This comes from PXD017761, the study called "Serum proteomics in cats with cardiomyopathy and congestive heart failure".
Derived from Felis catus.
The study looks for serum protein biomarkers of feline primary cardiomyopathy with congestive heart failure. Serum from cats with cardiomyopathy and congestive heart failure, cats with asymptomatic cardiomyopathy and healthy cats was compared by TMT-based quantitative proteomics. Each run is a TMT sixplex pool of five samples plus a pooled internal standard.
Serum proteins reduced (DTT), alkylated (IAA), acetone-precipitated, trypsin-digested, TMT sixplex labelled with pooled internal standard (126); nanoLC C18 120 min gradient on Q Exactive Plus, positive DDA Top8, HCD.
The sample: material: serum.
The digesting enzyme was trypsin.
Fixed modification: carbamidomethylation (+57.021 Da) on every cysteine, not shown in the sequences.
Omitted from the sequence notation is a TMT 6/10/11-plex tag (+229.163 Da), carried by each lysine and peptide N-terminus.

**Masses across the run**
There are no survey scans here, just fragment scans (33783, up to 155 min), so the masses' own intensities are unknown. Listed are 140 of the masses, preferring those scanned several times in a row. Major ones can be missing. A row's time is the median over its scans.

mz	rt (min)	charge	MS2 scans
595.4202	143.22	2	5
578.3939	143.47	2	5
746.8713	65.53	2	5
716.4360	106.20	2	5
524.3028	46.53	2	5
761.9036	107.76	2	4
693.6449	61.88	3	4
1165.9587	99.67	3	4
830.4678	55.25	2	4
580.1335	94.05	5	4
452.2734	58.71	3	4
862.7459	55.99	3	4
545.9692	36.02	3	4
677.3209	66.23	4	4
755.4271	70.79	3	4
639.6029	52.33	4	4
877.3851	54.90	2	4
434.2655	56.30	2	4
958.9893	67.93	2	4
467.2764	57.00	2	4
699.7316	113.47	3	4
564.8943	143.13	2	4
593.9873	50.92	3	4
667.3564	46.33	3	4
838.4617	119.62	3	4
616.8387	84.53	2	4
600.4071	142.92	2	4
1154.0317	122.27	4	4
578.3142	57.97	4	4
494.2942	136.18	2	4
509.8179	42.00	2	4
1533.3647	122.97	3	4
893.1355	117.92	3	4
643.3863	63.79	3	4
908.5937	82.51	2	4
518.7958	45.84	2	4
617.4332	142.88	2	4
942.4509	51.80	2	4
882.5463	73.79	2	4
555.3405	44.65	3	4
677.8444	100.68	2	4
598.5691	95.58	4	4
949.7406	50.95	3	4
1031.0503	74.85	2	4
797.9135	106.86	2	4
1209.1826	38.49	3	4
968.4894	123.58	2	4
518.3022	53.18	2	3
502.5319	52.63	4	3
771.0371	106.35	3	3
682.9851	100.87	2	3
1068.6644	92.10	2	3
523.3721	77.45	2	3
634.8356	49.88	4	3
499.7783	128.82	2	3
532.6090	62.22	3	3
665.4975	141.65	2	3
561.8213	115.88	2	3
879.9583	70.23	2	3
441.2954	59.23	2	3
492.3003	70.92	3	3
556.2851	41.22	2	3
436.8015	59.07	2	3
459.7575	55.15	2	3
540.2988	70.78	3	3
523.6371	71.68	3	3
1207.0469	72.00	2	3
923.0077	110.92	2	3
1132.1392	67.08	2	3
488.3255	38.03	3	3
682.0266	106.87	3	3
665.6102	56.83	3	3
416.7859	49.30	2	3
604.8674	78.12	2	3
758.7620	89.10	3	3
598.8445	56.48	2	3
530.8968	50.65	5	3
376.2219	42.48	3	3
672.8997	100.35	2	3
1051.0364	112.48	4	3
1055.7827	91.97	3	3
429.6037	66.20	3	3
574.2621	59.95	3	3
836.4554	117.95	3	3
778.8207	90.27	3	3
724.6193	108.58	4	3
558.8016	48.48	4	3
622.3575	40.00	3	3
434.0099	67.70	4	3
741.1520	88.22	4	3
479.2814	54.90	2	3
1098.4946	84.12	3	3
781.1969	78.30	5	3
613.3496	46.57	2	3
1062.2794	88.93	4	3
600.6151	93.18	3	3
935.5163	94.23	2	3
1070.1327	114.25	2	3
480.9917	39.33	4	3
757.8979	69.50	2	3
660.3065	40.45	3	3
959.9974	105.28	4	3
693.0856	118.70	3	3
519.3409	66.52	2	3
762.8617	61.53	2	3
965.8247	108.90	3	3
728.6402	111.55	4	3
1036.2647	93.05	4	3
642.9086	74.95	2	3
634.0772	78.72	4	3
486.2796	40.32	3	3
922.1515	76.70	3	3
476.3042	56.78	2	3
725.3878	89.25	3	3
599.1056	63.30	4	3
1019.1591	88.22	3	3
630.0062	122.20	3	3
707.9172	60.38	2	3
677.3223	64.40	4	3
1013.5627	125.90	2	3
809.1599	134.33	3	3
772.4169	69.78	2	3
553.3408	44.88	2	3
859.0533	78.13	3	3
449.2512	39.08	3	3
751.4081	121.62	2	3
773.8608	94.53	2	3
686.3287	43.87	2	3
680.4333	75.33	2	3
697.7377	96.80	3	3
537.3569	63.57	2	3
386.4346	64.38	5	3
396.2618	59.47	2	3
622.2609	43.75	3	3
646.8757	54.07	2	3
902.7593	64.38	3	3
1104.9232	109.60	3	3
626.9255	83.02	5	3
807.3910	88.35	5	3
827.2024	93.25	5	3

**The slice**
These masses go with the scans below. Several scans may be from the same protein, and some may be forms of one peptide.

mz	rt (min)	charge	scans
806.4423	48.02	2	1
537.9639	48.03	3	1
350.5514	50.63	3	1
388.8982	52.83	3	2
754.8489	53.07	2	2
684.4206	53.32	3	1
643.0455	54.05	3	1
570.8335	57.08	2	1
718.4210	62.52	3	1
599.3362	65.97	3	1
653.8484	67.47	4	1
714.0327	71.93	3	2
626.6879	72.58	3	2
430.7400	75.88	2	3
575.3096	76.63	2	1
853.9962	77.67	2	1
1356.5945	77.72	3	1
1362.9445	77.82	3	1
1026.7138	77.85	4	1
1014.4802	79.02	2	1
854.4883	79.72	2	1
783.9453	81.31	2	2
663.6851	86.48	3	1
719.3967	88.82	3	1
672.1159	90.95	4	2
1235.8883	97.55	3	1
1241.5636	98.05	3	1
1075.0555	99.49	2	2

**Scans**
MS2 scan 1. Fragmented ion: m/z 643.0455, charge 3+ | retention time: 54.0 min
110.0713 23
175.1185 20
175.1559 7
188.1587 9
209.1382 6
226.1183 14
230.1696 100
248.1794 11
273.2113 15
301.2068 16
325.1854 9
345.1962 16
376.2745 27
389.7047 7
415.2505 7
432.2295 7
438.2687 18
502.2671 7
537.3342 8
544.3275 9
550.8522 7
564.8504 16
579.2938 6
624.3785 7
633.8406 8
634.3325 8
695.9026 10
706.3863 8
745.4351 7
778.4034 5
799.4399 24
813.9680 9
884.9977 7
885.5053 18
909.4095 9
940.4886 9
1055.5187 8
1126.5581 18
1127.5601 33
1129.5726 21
Matched peaks: 175.1185 (y1 +R), 502.2671 (y4 +AQQ), 799.4399 (y7 +PTV), 695.9026 (y10(2+) +SFK), 745.4351 (y11(2+) +V), 813.9680 (y12(2+) +H), 301.2068 (b1 +A), 438.2687 (b2 +H), 537.3342 (b3 +V), 564.8504 (b6(2+) +SFK), 273.2113 (a1), 110.0713 (immonium H), 230.1696 (intact tag)
Best match: AHVSFKPTVAQQR (99%)
Protein: Inter-alpha-trypsin inhibitor heavy chain 2 (ITIH2, A0ABI7Y5K4)

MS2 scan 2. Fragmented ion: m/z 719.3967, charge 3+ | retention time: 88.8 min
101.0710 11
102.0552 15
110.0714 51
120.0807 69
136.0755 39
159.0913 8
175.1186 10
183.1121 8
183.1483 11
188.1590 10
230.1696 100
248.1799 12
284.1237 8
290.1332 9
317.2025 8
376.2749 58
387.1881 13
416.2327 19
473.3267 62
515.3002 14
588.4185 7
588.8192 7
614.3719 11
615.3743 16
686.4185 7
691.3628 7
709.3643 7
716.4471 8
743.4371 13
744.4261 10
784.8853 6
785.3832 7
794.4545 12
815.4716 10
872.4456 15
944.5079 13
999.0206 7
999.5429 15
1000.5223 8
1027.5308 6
Matched peaks: 175.1186 (y1 +R), 794.4545 (y8), 686.4185 (b4), 815.4716 (b5 +E), 944.5079 (b6 +E), 101.0710 (immonium Q), 102.0552 (immonium E), 120.0807 (immonium F), 230.1696 (intact tag)
Best match: LLETEEQAAFPLGGTPPR at M+1 (40%); else something unlisted (60%)
Protein: Amine oxidase (AOC3, A0ABI7X855), if the peptide is right

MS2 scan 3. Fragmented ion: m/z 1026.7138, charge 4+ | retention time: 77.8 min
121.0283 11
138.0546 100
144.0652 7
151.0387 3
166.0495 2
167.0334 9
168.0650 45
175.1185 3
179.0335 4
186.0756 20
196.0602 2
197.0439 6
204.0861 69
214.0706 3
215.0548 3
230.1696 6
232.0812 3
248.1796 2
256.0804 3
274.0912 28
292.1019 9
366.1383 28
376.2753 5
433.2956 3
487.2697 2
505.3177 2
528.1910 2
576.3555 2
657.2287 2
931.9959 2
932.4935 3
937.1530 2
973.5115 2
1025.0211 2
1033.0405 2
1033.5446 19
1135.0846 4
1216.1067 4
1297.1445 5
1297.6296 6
Matched peaks: 376.2753 (y1 +K), 505.3177 (y2 +E), 576.3555 (y3 +A), 487.2697 (b2 +QE), 138.0546 (ox HexNAc fragment), 144.0652 (ox HexNAc fragment), 168.0650 (ox HexNAc-2H2O), 186.0756 (ox HexNAc-H2O), 204.0861 (ox HexNAc), 366.1383 (ox HexHexNAc), 528.1910 (ox Hex2HexNAc), 931.9959 (Y0(2+)), 1033.5446 (Y1(2+)), 1135.0846 (Y2(2+)), 1216.1067 (Y3(2+)), 1297.1445 (Y4(2+)), 230.1696 (intact tag), 932.4935 (Y0(2+) isotope)
Best match: QELNNSLQMAEK, glycosylated (about 2239 Da of glycan, composition uncertain), taking the precursor as the M+2 isotope peak (90%)
Protein: Clusterin (CLU, A0ABI7ZKA1)

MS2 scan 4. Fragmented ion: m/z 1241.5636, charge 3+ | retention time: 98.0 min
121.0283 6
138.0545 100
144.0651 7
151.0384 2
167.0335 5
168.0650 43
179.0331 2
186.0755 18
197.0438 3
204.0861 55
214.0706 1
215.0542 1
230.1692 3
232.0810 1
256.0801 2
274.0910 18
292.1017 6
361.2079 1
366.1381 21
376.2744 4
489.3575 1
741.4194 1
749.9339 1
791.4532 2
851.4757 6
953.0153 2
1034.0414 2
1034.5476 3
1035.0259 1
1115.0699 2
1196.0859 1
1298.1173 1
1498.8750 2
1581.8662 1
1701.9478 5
Matched peaks: 376.2744 (y1 +K), 489.3575 (y2 +L), 361.2079 (b1 +M), 138.0545 (ox HexNAc fragment), 144.0651 (ox HexNAc fragment), 168.0650 (ox HexNAc-2H2O), 186.0755 (ox HexNAc-H2O), 204.0861 (ox HexNAc), 366.1381 (ox HexHexNAc), 749.9339 (Y0(2+)), 851.4757 (Y1(2+)), 953.0153 (Y2(2+)), 1034.0414 (Y3(2+)), 1115.0699 (Y4(2+)), 1196.0859 (Y5(2+)), 1498.8750 (Y0), 1701.9478 (Y1), 230.1692 (intact tag), 1034.5476 (Y3(2+) isotope)
Best match: MFNTSSLLK, glycosylated (about 2223 Da of glycan, composition uncertain), taking the precursor as the M+1 isotope peak (90%)
Protein: Clusterin (CLU, A0ABI7ZKA1)

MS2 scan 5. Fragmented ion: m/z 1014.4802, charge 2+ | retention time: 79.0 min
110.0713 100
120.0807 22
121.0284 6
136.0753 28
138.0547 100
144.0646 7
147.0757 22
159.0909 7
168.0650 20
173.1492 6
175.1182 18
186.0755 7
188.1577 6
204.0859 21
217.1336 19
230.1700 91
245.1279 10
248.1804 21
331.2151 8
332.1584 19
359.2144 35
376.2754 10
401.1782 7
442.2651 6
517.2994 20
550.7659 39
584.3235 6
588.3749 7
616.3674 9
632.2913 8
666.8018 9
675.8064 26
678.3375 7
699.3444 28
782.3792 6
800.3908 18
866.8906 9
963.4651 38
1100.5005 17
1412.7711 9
Matched peaks: 147.0757 (y1 +Q), 678.3375 (y6), 359.2144 (b1 +E), 584.3235 (b3 +PQ), 699.3444 (b4 +D), 800.3908 (b5 +T), 963.4651 (b6 +Y), 1100.5005 (b7 +H), 550.7659 (b7(2+)), 632.2913 (b8(2+) +Y), 675.8064 (b9(2+) +S), 782.3792 (b5-H2O), 666.8018 (b9-H2O(2+)), 331.2151 (a1), 217.1336 (int(PF-CO)), 245.1279 (int(PF)), 332.1584 (int(SPF)), 110.0713 (immonium H), 120.0807 (immonium F), 136.0753 (immonium Y), 230.1700 (intact tag)
Best match: EPQDTYHYSPFSSLQ (99%)
Protein: Clusterin (CLU, A0ABI7ZKA1)

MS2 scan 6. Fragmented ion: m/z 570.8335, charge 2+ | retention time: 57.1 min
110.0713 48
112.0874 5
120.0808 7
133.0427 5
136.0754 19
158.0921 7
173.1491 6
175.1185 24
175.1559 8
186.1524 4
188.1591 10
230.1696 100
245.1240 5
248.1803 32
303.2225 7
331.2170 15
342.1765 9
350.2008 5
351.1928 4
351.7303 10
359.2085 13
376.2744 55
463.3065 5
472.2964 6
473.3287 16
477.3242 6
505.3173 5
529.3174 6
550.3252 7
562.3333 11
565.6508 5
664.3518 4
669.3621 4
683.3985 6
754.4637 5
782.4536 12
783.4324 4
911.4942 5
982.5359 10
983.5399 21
Matched peaks: 175.1185 (y1 +R), 669.3621 (y7), 359.2085 (b1 +E), 472.2964 (b2 +L), 529.3174 (b3 +G), 683.3985 (b5 +PG), 782.4536 (b6 +V), 158.0921 (y1-NH3), 245.1240 (y2-NH3), 342.1765 (y3-NH3), 331.2170 (a1), 754.4637 (a6), 112.0874 (immonium R-NH3), 230.1696 (intact tag)
Best match: ELGPGVPSR (99%)
Protein: Ig-like domain-containing protein (VPREB3, A0ABI7ZXT2)

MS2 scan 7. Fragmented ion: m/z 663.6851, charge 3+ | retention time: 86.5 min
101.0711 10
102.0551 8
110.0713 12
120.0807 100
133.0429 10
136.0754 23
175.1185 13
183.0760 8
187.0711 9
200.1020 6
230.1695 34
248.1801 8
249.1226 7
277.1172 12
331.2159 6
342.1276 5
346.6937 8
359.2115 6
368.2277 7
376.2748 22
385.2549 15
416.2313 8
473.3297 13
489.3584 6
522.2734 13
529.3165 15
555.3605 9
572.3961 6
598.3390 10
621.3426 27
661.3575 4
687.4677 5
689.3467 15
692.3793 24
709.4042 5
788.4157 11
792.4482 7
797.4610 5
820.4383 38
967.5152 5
Matched peaks: 175.1185 (y1 +R), 385.2549 (y3 +PL), 555.3605 (y5 +GL), 797.4610 (y7 +NQ), 416.2313 (b2 +DA), 529.3165 (b3 +I), 689.3467 (b4 +C), 788.4157 (b5 +V), 368.2277 (y3-NH3), 101.0711 (immonium Q), 102.0551 (immonium E), 120.0807 (immonium F), 133.0429 (immonium C(cam)), 230.1695 (intact tag)
Best match: DAICVFEQNQGLPLR (99%)
Protein: Amine oxidase (AOC3, A0ABI7X855)

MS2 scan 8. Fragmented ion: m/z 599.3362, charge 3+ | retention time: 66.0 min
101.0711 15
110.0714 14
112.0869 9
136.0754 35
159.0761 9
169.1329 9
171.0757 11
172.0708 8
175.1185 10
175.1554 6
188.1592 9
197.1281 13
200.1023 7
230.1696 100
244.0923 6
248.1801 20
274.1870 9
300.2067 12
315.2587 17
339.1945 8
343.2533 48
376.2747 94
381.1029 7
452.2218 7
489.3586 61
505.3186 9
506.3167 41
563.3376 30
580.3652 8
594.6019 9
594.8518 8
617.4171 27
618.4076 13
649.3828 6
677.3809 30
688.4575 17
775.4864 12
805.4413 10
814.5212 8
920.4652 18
Matched peaks: 376.2747 (y1 +K), 489.3586 (y2 +L), 617.4171 (y3 +Q), 688.4575 (y4 +A), 775.4864 (y5 +S), 343.2533 (b1 +I), 506.3167 (b2 +Y), 563.3376 (b3 +G), 677.3809 (b4 +N), 805.4413 (b5 +Q), 920.4652 (b6 +D), 315.2587 (a1), 649.3828 (a4), 159.0761 (int(SA)), 172.0708 (int(GN)), 200.1023 (int(AQ)), 244.0923 (int(QD)), 101.0711 (immonium Q), 136.0754 (immonium Y), 230.1696 (intact tag)
Best match: IYGNQDTSAQLK (99%)
Protein: Inter-alpha-trypsin inhibitor heavy chain 2 (ITIH2, A0ABI7Y5K4)

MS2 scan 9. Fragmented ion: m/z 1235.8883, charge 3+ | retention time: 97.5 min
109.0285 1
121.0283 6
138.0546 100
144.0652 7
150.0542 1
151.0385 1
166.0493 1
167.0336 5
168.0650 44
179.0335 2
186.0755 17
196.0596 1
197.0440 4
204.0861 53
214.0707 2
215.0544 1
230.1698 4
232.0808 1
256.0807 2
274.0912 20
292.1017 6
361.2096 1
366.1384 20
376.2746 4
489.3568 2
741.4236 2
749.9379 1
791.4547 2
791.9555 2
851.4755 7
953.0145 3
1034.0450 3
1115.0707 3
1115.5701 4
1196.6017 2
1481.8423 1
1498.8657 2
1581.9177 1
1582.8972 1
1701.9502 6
Matched peaks: 376.2746 (y1 +K), 489.3568 (y2 +L), 361.2096 (b1 +M), 138.0546 (ox HexNAc fragment), 144.0652 (ox HexNAc fragment), 168.0650 (ox HexNAc-2H2O), 186.0755 (ox HexNAc-H2O), 204.0861 (ox HexNAc), 274.0912 (ox NeuAc-H2O), 292.1017 (ox NeuAc), 366.1384 (ox HexHexNAc), 749.9379 (Y0(2+)), 851.4755 (Y1(2+)), 953.0145 (Y2(2+)), 1034.0450 (Y3(2+)), 1115.0707 (Y4(2+)), 1498.8657 (Y0), 1701.9502 (Y1), 230.1698 (intact tag), 1115.5701 (Y4(2+) isotope)
Best match: MFN(HexNAc4Hex5NeuAc2)TSSLLK at M+2 (90%)
Protein: Clusterin (CLU, A0ABI7ZKA1)

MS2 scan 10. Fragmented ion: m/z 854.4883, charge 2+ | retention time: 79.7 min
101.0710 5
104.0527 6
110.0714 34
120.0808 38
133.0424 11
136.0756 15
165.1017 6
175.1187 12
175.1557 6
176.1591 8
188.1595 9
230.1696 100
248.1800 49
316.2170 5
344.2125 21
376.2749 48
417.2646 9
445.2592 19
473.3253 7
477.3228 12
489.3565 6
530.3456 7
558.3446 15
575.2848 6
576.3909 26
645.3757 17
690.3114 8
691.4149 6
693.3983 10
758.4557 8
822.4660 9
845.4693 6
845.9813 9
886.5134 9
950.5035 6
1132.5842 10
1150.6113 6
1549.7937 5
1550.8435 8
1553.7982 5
Matched peaks: 376.2749 (y1 +K), 489.3565 (y2 +L), 576.3909 (y3 +S), 691.4149 (y4 +N(deam)), 822.4660 (y5 +M), 950.5035 (y6 +Q), 1150.6113 (y8 +SL), 344.2125 (b1 +N), 445.2592 (b2 +T), 558.3446 (b3 +L), 645.3757 (b4 +S), 758.4557 (b5 +L), 886.5134 (b6 +Q), 1132.5842 (b8 +MN(deam)), 316.2170 (a1), 417.2646 (a2), 530.3456 (a3), 845.4693 (p-H2O(2+)), 845.9813 (p-NH3(2+)), 101.0710 (immonium Q), 104.0527 (immonium M), 230.1696 (intact tag)
Best match: NTLSLQMN(deam)SLK (99%)
Protein: IgH variable region (A0A291NGT3)

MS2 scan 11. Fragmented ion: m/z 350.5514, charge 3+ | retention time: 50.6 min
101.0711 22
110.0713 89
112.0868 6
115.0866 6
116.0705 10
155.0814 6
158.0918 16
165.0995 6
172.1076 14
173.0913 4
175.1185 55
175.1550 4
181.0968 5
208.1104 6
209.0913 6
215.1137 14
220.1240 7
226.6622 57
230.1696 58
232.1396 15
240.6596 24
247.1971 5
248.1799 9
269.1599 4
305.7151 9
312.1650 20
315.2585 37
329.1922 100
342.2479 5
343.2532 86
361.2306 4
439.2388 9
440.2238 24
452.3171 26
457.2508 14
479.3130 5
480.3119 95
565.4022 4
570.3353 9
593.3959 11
Matched peaks: 175.1185 (y1 +R), 232.1396 (y2 +G), 329.1922 (y3 +P), 165.0995 (y3(2+)), 457.2508 (y4 +Q), 570.3353 (y5 +L), 343.2532 (b1 +L), 480.3119 (b2 +H), 240.6596 (b2(2+)), 593.3959 (b3 +L), 361.2306 (b4(2+) +Q), 158.0918 (y1-NH3), 215.1137 (y2-NH3), 312.1650 (y3-NH3), 439.2388 (y4-H2O), 440.2238 (y4-NH3), 315.2585 (a1), 452.3171 (a2), 565.4022 (a3), 155.0814 (int(PG)), 101.0711 (immonium Q), 110.0713 (immonium H), 112.0868 (immonium R-NH3), 230.1696 (intact tag)
Best match: LHLQPGR (99%)
Protein: Inter-alpha-trypsin inhibitor heavy chain 2 (ITIH2, A0ABI7Y5K4)

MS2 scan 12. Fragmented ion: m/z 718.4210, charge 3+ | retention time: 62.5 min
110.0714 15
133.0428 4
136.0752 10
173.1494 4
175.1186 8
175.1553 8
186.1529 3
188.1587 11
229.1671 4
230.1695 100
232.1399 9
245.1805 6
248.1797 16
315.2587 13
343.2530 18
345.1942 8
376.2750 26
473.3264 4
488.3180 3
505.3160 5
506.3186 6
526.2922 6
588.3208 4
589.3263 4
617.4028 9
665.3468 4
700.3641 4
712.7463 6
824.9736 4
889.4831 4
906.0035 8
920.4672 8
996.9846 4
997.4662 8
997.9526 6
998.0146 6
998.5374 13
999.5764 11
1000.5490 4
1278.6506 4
Against scan 8, this peptide measures about 357.25 Da heavier. Recurring here: that scan's b1, b2, b6 and y1.
Matched peaks: 376.2750 (y1 +K), 617.4028 (y7(2+)), 906.0035 (y12(2+)), 343.2530 (b1 +I), 506.3186 (b2 +Y), 920.4672 (b6), 315.2587 (a1), 712.7463 (p-NH3(3+)), 136.0752 (immonium Y), 230.1695 (intact tag)
Best match: IYGNQDTSAQLKK (90%)
Protein: Inter-alpha-trypsin inhibitor heavy chain 2 (ITIH2, A0ABI7Y5K4)

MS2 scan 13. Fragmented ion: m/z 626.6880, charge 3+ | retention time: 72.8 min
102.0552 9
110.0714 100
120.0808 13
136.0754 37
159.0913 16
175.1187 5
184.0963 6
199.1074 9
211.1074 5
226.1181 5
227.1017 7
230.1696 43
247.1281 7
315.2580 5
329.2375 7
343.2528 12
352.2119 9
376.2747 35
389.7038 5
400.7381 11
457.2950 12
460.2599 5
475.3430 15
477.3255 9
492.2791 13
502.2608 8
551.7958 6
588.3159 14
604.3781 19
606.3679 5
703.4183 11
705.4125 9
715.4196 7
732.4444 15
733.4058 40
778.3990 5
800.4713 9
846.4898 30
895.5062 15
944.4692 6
Matched peaks: 376.2747 (y1 +K), 475.3430 (y2 +V), 732.4444 (y4 +QE), 895.5062 (y5 +Y), 329.2375 (b1 +V), 457.2950 (b2 +Q), 733.4058 (b4 +FE), 846.4898 (b5 +L), 492.2791 (b6(2+) +H), 715.4196 (y4-NH3), 705.4125 (a4), 102.0552 (immonium E), 110.0714 (immonium H), 120.0808 (immonium F), 136.0754 (immonium Y), 230.1696 (intact tag)
Best match: VQFELHYQEVK (99%)
Protein: Inter-alpha-trypsin inhibitor heavy chain 2 (ITIH2, A0ABI7Y5K4)

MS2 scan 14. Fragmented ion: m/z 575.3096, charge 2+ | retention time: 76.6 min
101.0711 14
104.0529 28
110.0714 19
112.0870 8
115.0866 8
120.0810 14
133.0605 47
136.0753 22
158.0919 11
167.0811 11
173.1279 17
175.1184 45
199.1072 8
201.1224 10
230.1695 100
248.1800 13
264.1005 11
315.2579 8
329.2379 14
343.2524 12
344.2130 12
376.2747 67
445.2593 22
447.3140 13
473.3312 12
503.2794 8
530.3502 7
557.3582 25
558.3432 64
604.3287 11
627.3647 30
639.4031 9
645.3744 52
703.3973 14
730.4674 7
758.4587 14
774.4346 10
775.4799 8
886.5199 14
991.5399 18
Compared with scan 10, the neutral mass is about 558.36 Da lighter. Shared peaks include scan 10's b1, b2, b3, b4, b5 and b6. Shifted by that mass: that scan's y4 to 133.0605 (y1 here), y5 to 264.1005 (y2 here).
Matched peaks: 133.0605 (y1 +N), 264.1005 (y2 +M), 344.2130 (b1 +N), 445.2593 (b2 +T), 558.3432 (b3 +L), 645.3744 (b4 +S), 758.4587 (b5 +L), 886.5199 (b6 +Q), 627.3647 (b4-H2O), 530.3502 (a3), 730.4674 (a5), 101.0711 (immonium Q), 104.0529 (immonium M), 230.1695 (intact tag)
Best match: NTLSLQMN (99%)
Protein: IgH variable region (A0A291NGT3)

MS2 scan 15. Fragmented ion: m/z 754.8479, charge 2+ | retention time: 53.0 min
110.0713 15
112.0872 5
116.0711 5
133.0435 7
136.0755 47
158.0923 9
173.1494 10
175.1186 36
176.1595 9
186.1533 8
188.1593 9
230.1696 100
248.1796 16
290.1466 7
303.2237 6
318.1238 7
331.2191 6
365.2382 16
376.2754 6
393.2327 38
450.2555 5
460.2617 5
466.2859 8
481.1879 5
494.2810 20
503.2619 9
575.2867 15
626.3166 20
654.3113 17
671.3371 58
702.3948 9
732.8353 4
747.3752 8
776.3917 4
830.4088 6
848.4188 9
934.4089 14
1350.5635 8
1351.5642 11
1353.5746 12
Matched peaks: 175.1186 (y1 +R), 934.4089 (y7), 331.2191 (b1 +T), 460.2617 (b2 +E), 575.2867 (b3 +D), 747.3752 (b5 +TA), 848.4188 (b6 +T), 158.0923 (y1-NH3), 318.1238 (y2-NH3), 481.1879 (y3-NH3), 830.4088 (b6-H2O), 303.2237 (a1), 112.0872 (immonium R-NH3), 133.0435 (immonium C(cam)), 136.0755 (immonium Y), 230.1696 (intact tag)
Best match: TEDTATYYCR (99%)
Protein: IgH variable region (A0A291NGT3)

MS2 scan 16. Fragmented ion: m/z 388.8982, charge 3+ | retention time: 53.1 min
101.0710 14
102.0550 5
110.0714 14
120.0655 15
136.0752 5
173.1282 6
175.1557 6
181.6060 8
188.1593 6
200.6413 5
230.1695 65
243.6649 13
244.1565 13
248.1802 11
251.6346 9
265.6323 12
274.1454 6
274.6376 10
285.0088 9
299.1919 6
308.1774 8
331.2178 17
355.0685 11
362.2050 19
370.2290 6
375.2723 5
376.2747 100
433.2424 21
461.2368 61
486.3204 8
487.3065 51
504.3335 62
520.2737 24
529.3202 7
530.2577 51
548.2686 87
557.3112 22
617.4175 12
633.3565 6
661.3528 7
Matched peaks: 376.2747 (y1 +K), 504.3335 (y3 +GA), 617.4175 (y4 +I), 331.2178 (b1 +T), 548.2686 (b3 +GC), 661.3528 (b4 +I), 486.3204 (y3-H2O), 487.3065 (y3-NH3), 244.1565 (y3-NH3(2+)), 370.2290 (b2-H2O), 530.2577 (b3-H2O), 520.2737 (a3), 633.3565 (a4), 230.1695 (intact tag)
Best match: TGCIGAK (90%)
Protein: Elongin-A (ELOA, A0ABI8AMP1)

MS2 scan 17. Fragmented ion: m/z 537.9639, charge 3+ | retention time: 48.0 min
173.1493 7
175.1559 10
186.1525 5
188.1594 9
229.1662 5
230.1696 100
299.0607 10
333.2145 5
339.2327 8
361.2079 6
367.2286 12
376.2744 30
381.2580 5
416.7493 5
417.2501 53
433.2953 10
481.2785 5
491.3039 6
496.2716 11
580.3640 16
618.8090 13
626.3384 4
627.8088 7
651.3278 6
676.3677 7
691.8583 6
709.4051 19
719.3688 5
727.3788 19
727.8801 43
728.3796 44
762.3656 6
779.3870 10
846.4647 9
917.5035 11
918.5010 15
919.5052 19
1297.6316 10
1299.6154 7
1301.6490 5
Matched peaks: 376.2744 (y1 +K), 491.3039 (y2 +D), 651.3278 (y3 +C), 779.3870 (y4 +Q), 626.3384 (y6(2+) +KD), 361.2079 (b1 +M), 417.2501 (b3(2+) +KD), 481.2785 (b4(2+) +Q), 618.8090 (b6(2+) +CD), 762.3656 (y4-NH3), 333.2145 (a1), 230.1696 (intact tag)
Best match: MKDQCDK (99%)
Protein: Clusterin (CLU, A0ABI7ZKA1)

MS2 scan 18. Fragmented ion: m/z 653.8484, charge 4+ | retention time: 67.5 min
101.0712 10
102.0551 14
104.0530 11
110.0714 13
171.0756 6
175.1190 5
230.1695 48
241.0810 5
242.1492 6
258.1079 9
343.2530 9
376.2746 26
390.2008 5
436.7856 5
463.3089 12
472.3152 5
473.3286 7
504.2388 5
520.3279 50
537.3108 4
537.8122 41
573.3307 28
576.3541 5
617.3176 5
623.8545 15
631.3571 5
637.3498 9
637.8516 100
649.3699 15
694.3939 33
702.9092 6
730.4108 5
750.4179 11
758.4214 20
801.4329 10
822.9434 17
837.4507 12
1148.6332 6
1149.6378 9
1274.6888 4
Matched peaks: 376.2746 (y1 +K), 463.3089 (y2 +S), 520.3279 (y3 +G), 649.3699 (y4 +E), 750.4179 (y5 +T), 837.4507 (y6 +S), 436.7856 (b4(2+)), 537.8122 (b6(2+) +SD), 573.3307 (b7(2+) +A), 1274.6888 (b8 +E), 637.8516 (b8(2+)), 694.3939 (b9(2+) +L), 758.4214 (b10(2+) +Q), 822.9434 (b11(2+) +E), 631.3571 (y4-H2O), 242.1492 (int(LQ)), 258.1079 (int(QE)), 101.0712 (immonium Q), 102.0551 (immonium E), 104.0530 (immonium M), 230.1695 (intact tag)
Best match: DKAVSDAELQEMSTEGSK (99%)
Protein: Clusterin (CLU, A0ABI7ZKA1)

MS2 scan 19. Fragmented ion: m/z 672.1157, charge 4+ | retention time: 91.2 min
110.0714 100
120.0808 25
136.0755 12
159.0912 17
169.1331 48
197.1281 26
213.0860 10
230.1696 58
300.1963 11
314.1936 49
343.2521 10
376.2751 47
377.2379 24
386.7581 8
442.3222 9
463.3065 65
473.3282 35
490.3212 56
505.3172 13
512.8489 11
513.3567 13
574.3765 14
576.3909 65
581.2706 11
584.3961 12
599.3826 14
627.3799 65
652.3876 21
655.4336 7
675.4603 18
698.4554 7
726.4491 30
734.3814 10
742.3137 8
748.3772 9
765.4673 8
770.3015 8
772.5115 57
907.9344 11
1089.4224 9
Matched peaks: 376.2751 (y1 +K), 463.3065 (y2 +S), 576.3909 (y3 +L), 675.4603 (y4 +V), 772.5115 (y5 +P), 386.7581 (y5(2+)), 377.2379 (b1 +F), 490.3212 (b2 +L), 627.3799 (b3 +H), 314.1936 (b3(2+)), 726.4491 (b4 +V), 748.3772 (b11(2+)), 907.9344 (b14(2+) +FDG), 599.3826 (a3), 698.4554 (a4), 169.1331 (int(VP-CO)), 197.1281 (int(VP)), 213.0860 (int(PD)), 110.0714 (immonium H), 120.0808 (immonium F), 230.1696 (intact tag)
Best match: FLHVPDTFDGHFDGVPVLSK (99%)
Protein: Inter-alpha-trypsin inhibitor heavy chain 2 (ITIH2, A0ABI7Y5K4)

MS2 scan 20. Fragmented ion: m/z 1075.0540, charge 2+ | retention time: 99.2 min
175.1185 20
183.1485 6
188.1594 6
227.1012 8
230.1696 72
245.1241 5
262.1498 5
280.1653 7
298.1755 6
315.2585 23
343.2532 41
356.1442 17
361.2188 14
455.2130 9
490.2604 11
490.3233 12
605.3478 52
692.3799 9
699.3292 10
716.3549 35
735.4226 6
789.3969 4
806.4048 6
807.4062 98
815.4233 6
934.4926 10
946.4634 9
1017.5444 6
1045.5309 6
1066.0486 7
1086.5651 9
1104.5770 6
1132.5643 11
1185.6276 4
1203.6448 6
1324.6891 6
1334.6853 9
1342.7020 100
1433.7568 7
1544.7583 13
Matched peaks: 175.1185 (y1 +R), 262.1498 (y2 +S), 361.2188 (y3 +V), 490.2604 (y4 +E), 716.3549 (y6 +PE), 815.4233 (y7 +V), 946.4634 (y8 +M), 1045.5309 (y9 +V), 1132.5643 (y10 +S), 1342.7020 (y12 +PI), 1544.7583 (y14 +SD), 343.2532 (b1 +L), 490.3233 (b2 +F), 605.3478 (b3 +D), 692.3799 (b4 +S), 807.4062 (b5 +D), 1017.5444 (b7 +PI), 1104.5770 (b8 +S), 1203.6448 (b9 +V), 1334.6853 (b10 +M), 1433.7568 (b11 +V), 245.1241 (y2-NH3), 699.3292 (y6-NH3), 1324.6891 (y12-H2O), 789.3969 (b5-H2O), 1086.5651 (b8-H2O), 1185.6276 (b9-H2O), 315.2585 (a1), 1066.0486 (p-H2O(2+)), 227.1012 (int(PE)), 280.1653 (int(PIS-H2O)), 298.1755 (int(PIS)), 356.1442 (int(PEE)), 455.2130 (int(VPEE)), 230.1696 (intact tag)
Best match: LFDSDPISVMVPEEVSR (99%)
Protein: Clusterin (CLU, A0ABI7ZKA1)

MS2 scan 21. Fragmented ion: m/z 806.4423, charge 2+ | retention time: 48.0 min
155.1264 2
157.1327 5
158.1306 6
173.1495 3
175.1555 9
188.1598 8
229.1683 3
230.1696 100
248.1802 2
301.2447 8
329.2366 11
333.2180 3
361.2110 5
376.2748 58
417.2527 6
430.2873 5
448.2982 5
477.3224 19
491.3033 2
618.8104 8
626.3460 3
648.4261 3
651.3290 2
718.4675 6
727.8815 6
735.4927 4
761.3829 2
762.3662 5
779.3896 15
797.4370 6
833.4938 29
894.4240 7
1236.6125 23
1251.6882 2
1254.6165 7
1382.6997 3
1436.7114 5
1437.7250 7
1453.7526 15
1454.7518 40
Same neutral mass as scan 17, at another charge and at about the same time. The peaks in common include that scan's b1, b6(2+), y1, y2, y3, y4 and y6(2+).
Matched peaks: 376.2748 (y1 +K), 491.3033 (y2 +D), 651.3290 (y3 +C), 779.3896 (y4 +Q), 894.4240 (y5 +D), 1251.6882 (y6 +K), 626.3460 (y6(2+)), 361.2110 (b1 +M), 718.4675 (b2 +K), 833.4938 (b3 +D), 1236.6125 (b6 +QCD), 618.8104 (b6(2+)), 761.3829 (y4-H2O), 762.3662 (y4-NH3), 333.2180 (a1), 797.4370 (p-H2O(2+)), 230.1696 (intact tag)
Best match: MKDQCDK (99%)
Protein: Clusterin (CLU, A0ABI7ZKA1)

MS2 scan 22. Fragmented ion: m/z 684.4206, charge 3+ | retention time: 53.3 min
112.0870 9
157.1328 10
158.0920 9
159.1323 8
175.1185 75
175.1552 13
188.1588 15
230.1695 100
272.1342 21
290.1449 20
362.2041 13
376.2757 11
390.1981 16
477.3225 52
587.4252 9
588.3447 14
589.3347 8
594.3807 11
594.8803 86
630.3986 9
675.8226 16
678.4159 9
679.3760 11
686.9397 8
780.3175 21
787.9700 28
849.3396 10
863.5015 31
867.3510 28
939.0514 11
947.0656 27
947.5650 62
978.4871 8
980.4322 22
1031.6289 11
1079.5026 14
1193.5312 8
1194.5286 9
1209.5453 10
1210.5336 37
Matched peaks: 376.2757 (y1 +K), 477.3225 (y2 +T), 679.3760 (y4 +SD), 863.5015 (y6 +AL), 587.4252 (b1 +K), 594.8803 (b4(2+) +KED), 630.3986 (b5(2+) +A), 686.9397 (b6(2+) +L), 787.9700 (b8(2+) +SD), 678.4159 (p-H2O(3+)), 230.1695 (intact tag)
Best match: KKEDALSDTK (99%)
Protein: Clusterin (CLU, A0ABI7ZKA1)
Probably co-isolated: CCTESLVNR, 2+, precursor 684.33. Ions: 175.1185 (y1), 588.3447 (y5), 780.3175 (b4), 867.3510 (b5), 980.4322 (b6), 1079.5026 (b7)

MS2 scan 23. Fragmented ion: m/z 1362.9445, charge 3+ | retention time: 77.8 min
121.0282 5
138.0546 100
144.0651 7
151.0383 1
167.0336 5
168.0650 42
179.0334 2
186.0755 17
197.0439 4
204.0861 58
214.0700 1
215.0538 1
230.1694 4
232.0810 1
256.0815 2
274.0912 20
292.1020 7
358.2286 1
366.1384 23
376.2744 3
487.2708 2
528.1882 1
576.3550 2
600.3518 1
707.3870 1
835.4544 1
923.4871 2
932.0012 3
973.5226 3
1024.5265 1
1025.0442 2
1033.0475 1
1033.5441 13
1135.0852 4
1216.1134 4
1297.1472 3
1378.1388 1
Matched peaks: 376.2744 (y1 +K), 576.3550 (y3 +AE), 835.4544 (y5 +QM), 358.2286 (b1 +Q), 487.2708 (b2 +E), 600.3518 (b3 +L), 138.0546 (ox HexNAc fragment), 144.0651 (ox HexNAc fragment), 168.0650 (ox HexNAc-2H2O), 186.0755 (ox HexNAc-H2O), 204.0861 (ox HexNAc), 366.1384 (ox HexHexNAc), 528.1882 (ox Hex2HexNAc), 932.0012 (Y0(2+)), 1033.5441 (Y1(2+)), 1135.0852 (Y2(2+)), 1216.1134 (Y3(2+)), 1297.1472 (Y4(2+)), 230.1694 (intact tag)
Best match: QELNNSLQMAEK plus an N-glycan near 2223 Da; its composition is open, taking the precursor as the M+1 isotope peak (90%)
Protein: Clusterin (CLU, A0ABI7ZKA1)

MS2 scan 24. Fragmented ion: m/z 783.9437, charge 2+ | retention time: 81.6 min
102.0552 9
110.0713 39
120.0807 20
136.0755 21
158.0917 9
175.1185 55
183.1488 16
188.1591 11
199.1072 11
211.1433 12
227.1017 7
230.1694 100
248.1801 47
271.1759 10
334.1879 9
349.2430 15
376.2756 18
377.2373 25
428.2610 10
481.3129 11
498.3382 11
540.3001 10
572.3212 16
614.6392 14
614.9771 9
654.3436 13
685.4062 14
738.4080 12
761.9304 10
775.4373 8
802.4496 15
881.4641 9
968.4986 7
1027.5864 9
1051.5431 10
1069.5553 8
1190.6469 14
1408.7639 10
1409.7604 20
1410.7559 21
Matched peaks: 175.1185 (y1 +R), 498.3382 (y4 +PLL), 1027.5864 (y9), 1190.6469 (y10 +Y), 377.2373 (b1 +F), 540.3001 (b2 +Y), 654.3436 (b3 +N), 881.4641 (b5 +QV), 968.4986 (b6 +S), 1069.5553 (b7 +T), 158.0917 (y1-NH3), 271.1759 (y2-NH3), 481.3129 (y4-NH3), 1051.5431 (b7-H2O), 349.2430 (a1), 775.4373 (p-NH3(2+)), 120.0807 (immonium F), 136.0755 (immonium Y), 230.1694 (intact tag)
Best match: FYNQVSTPLLR (99%)
Protein: Inter-alpha-trypsin inhibitor heavy chain 2 (ITIH2, A0ABI7Y5K4)

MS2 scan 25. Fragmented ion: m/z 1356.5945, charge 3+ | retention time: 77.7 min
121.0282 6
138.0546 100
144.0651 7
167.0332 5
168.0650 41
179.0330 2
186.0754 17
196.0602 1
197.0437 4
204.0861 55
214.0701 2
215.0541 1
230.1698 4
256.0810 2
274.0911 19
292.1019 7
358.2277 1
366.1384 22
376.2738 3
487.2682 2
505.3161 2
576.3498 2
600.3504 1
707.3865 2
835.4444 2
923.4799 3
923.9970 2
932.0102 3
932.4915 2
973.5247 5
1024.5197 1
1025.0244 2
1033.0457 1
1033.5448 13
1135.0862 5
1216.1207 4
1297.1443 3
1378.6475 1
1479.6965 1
Matched peaks: 376.2738 (y1 +K), 505.3161 (y2 +E), 576.3498 (y3 +A), 707.3865 (y4 +M), 835.4444 (y5 +Q), 358.2277 (b1 +Q), 487.2682 (b2 +E), 600.3504 (b3 +L), 138.0546 (ox HexNAc fragment), 144.0651 (ox HexNAc fragment), 168.0650 (ox HexNAc-2H2O), 186.0754 (ox HexNAc-H2O), 204.0861 (ox HexNAc), 274.0911 (ox NeuAc-H2O), 292.1019 (ox NeuAc), 366.1384 (ox HexHexNAc), 932.0102 (Y0(2+)), 1033.5448 (Y1(2+)), 1135.0862 (Y2(2+)), 1216.1207 (Y3(2+)), 1297.1443 (Y4(2+)), 230.1698 (intact tag)
Best match: QELN(HexNAc4Hex5NeuAc2)NSLQMAEK (90%)
Protein: Clusterin (CLU, A0ABI7ZKA1)

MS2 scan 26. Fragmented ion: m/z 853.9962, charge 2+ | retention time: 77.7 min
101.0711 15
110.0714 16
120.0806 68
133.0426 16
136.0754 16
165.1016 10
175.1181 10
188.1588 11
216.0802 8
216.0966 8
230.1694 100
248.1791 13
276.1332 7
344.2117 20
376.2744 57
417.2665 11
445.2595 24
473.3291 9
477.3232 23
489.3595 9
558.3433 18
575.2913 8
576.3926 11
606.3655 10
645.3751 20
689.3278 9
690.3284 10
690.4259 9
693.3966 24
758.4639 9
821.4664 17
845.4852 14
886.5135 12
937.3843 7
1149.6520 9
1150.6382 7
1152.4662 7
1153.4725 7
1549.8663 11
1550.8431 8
Against scan 10, the neutral mass is about 0.98 Da lighter. Shared peaks include that scan's b2, b3, b4, b5, b6, y1, y2 and y3. Moved by the same mass: scan 10's y4 to 690.4259, y5 to 821.4664, y8 to 1149.6520.
Matched peaks: 376.2744 (y1 +K), 489.3595 (y2 +L), 576.3926 (y3 +S), 690.4259 (y4 +N), 821.4664 (y5 +M), 1149.6520 (y8 +SLQ), 344.2117 (b1 +N), 445.2595 (b2 +T), 558.3433 (b3 +L), 645.3751 (b4 +S), 758.4639 (b5 +L), 886.5135 (b6 +Q), 417.2665 (a2), 845.4852 (p-NH3(2+)), 101.0711 (immonium Q), 230.1694 (intact tag)
Best match: NTLSLQMNSLK (99%)
Protein: IgH variable region (A0A291NGT3)

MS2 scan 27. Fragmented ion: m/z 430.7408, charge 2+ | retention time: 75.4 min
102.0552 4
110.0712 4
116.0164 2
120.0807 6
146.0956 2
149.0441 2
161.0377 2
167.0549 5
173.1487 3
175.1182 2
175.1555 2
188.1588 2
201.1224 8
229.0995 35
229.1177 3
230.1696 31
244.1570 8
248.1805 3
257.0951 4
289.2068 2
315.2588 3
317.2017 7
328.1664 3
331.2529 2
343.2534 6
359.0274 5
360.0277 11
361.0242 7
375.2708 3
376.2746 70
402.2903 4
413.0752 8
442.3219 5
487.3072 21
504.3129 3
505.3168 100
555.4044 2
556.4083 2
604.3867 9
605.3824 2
Matched peaks: nothing assigned
Best match: no peptide assigned

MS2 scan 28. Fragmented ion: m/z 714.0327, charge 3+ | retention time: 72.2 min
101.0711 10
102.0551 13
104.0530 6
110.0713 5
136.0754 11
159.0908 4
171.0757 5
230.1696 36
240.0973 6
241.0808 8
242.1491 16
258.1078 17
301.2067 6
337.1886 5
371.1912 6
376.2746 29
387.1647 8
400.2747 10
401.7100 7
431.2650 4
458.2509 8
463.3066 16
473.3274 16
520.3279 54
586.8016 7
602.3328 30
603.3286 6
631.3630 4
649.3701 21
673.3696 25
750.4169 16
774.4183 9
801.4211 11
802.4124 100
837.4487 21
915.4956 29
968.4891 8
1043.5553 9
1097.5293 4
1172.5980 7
Compared with scan 18, the neutral mass is about 472.29 Da lighter. The peaks in common include that scan's y1, y2, y3, y4, y5 and y6. Moved by the same mass: scan 18's b8 to 802.4124 (b6 here).
Matched peaks: 376.2746 (y1 +K), 463.3066 (y2 +S), 520.3279 (y3 +G), 649.3701 (y4 +E), 750.4169 (y5 +T), 837.4487 (y6 +S), 968.4891 (y7 +M), 1097.5293 (y8 +E), 301.2067 (b1 +A), 400.2747 (b2 +V), 602.3328 (b4 +SD), 673.3696 (b5 +A), 802.4124 (b6 +E), 915.4956 (b7 +L), 1043.5553 (b8 +Q), 1172.5980 (b9 +E), 631.3630 (y4-H2O), 774.4183 (a6), 240.0973 (int(QE-H2O)), 242.1491 (int(LQ)), 258.1078 (int(QE)), 371.1912 (int(ELQ)), 101.0711 (immonium Q), 102.0551 (immonium E), 104.0530 (immonium M), 230.1696 (intact tag)
Best match: AVSDAELQEMSTEGSK (99%)
Protein: Clusterin (CLU, A0ABI7ZKA1)

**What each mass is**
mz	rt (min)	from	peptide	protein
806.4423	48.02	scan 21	MKDQCDK	CLU
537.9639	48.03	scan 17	MKDQCDK	CLU
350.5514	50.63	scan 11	LHLQPGR	ITIH2
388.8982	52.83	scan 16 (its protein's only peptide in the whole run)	TGCIGAK	ELOA (rests on one peptide)
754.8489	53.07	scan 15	TEDTATYYCR	IgH variable region (A0A291NGT3)
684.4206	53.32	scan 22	KKEDALSDTK	CLU
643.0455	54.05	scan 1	AHVSFKPTVAQQR	ITIH2
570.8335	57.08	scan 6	ELGPGVPSR	VPREB3
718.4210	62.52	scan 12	IYGNQDTSAQLKK	ITIH2
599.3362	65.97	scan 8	IYGNQDTSAQLK	ITIH2
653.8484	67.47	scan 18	DKAVSDAELQEMSTEGSK	CLU
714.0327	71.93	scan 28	AVSDAELQEMSTEGSK	CLU
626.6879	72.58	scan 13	VQFELHYQEVK	ITIH2
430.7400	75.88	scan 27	no label	-
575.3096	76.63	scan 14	NTLSLQMN	IgH variable region (A0A291NGT3)
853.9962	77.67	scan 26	NTLSLQMNSLK	IgH variable region (A0A291NGT3)
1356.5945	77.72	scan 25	QELN(HexNAc4Hex5NeuAc2)NSLQMAEK	CLU
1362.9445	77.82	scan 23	QELNNSLQMAEK plus an N-glycan near 2223 Da; its composition is open, taking the precursor as the M+1 isotope peak	CLU
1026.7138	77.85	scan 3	QELNNSLQMAEK plus an N-glycan near 2239 Da; its composition is open, taking the precursor as the M+2 isotope peak	CLU
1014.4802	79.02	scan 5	EPQDTYHYSPFSSLQ	CLU
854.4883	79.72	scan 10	NTLSLQMN(deam)SLK	IgH variable region (A0A291NGT3)
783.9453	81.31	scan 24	FYNQVSTPLLR	ITIH2
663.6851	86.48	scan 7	DAICVFEQNQGLPLR	AOC3
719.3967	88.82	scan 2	LLETEEQAAFPLGGTPPR at M+1 (only a guess)	AOC3, if the peptide is right
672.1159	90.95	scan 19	FLHVPDTFDGHFDGVPVLSK	ITIH2
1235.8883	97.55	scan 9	MFN(HexNAc4Hex5NeuAc2)TSSLLK at M+2	CLU
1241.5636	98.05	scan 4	MFNTSSLLK plus an N-glycan near 2223 Da; its composition is open, taking the precursor as the M+1 isotope peak	CLU
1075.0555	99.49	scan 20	LFDSDPISVMVPEEVSR	CLU

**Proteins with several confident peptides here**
- Scans 1, 8, 11, 12, 13, 19 and 24: 7 peptides of Inter-alpha-trypsin inhibitor heavy chain 2 (ITIH2, A0ABI7Y5K4). These scans cover residues 177-187, 198-204, 223-242, 247-259 and 476-499 of its 946 residues.
- Scans 3, 4, 5, 9, 17, 18, 20, 21, 22, 23, 25 and 28: 8 peptides of Clusterin (CLU, A0ABI7ZKA1). These scans cover residues 33-50, 90-99, 209-223, 307-313, 334-345, 361-369 and 418-434 of its 458 residues.
- Scans 10, 14, 15 and 26: 3 peptides of IgH variable region (A0A291NGT3). These scans cover residues 96-116 of its 160 residues.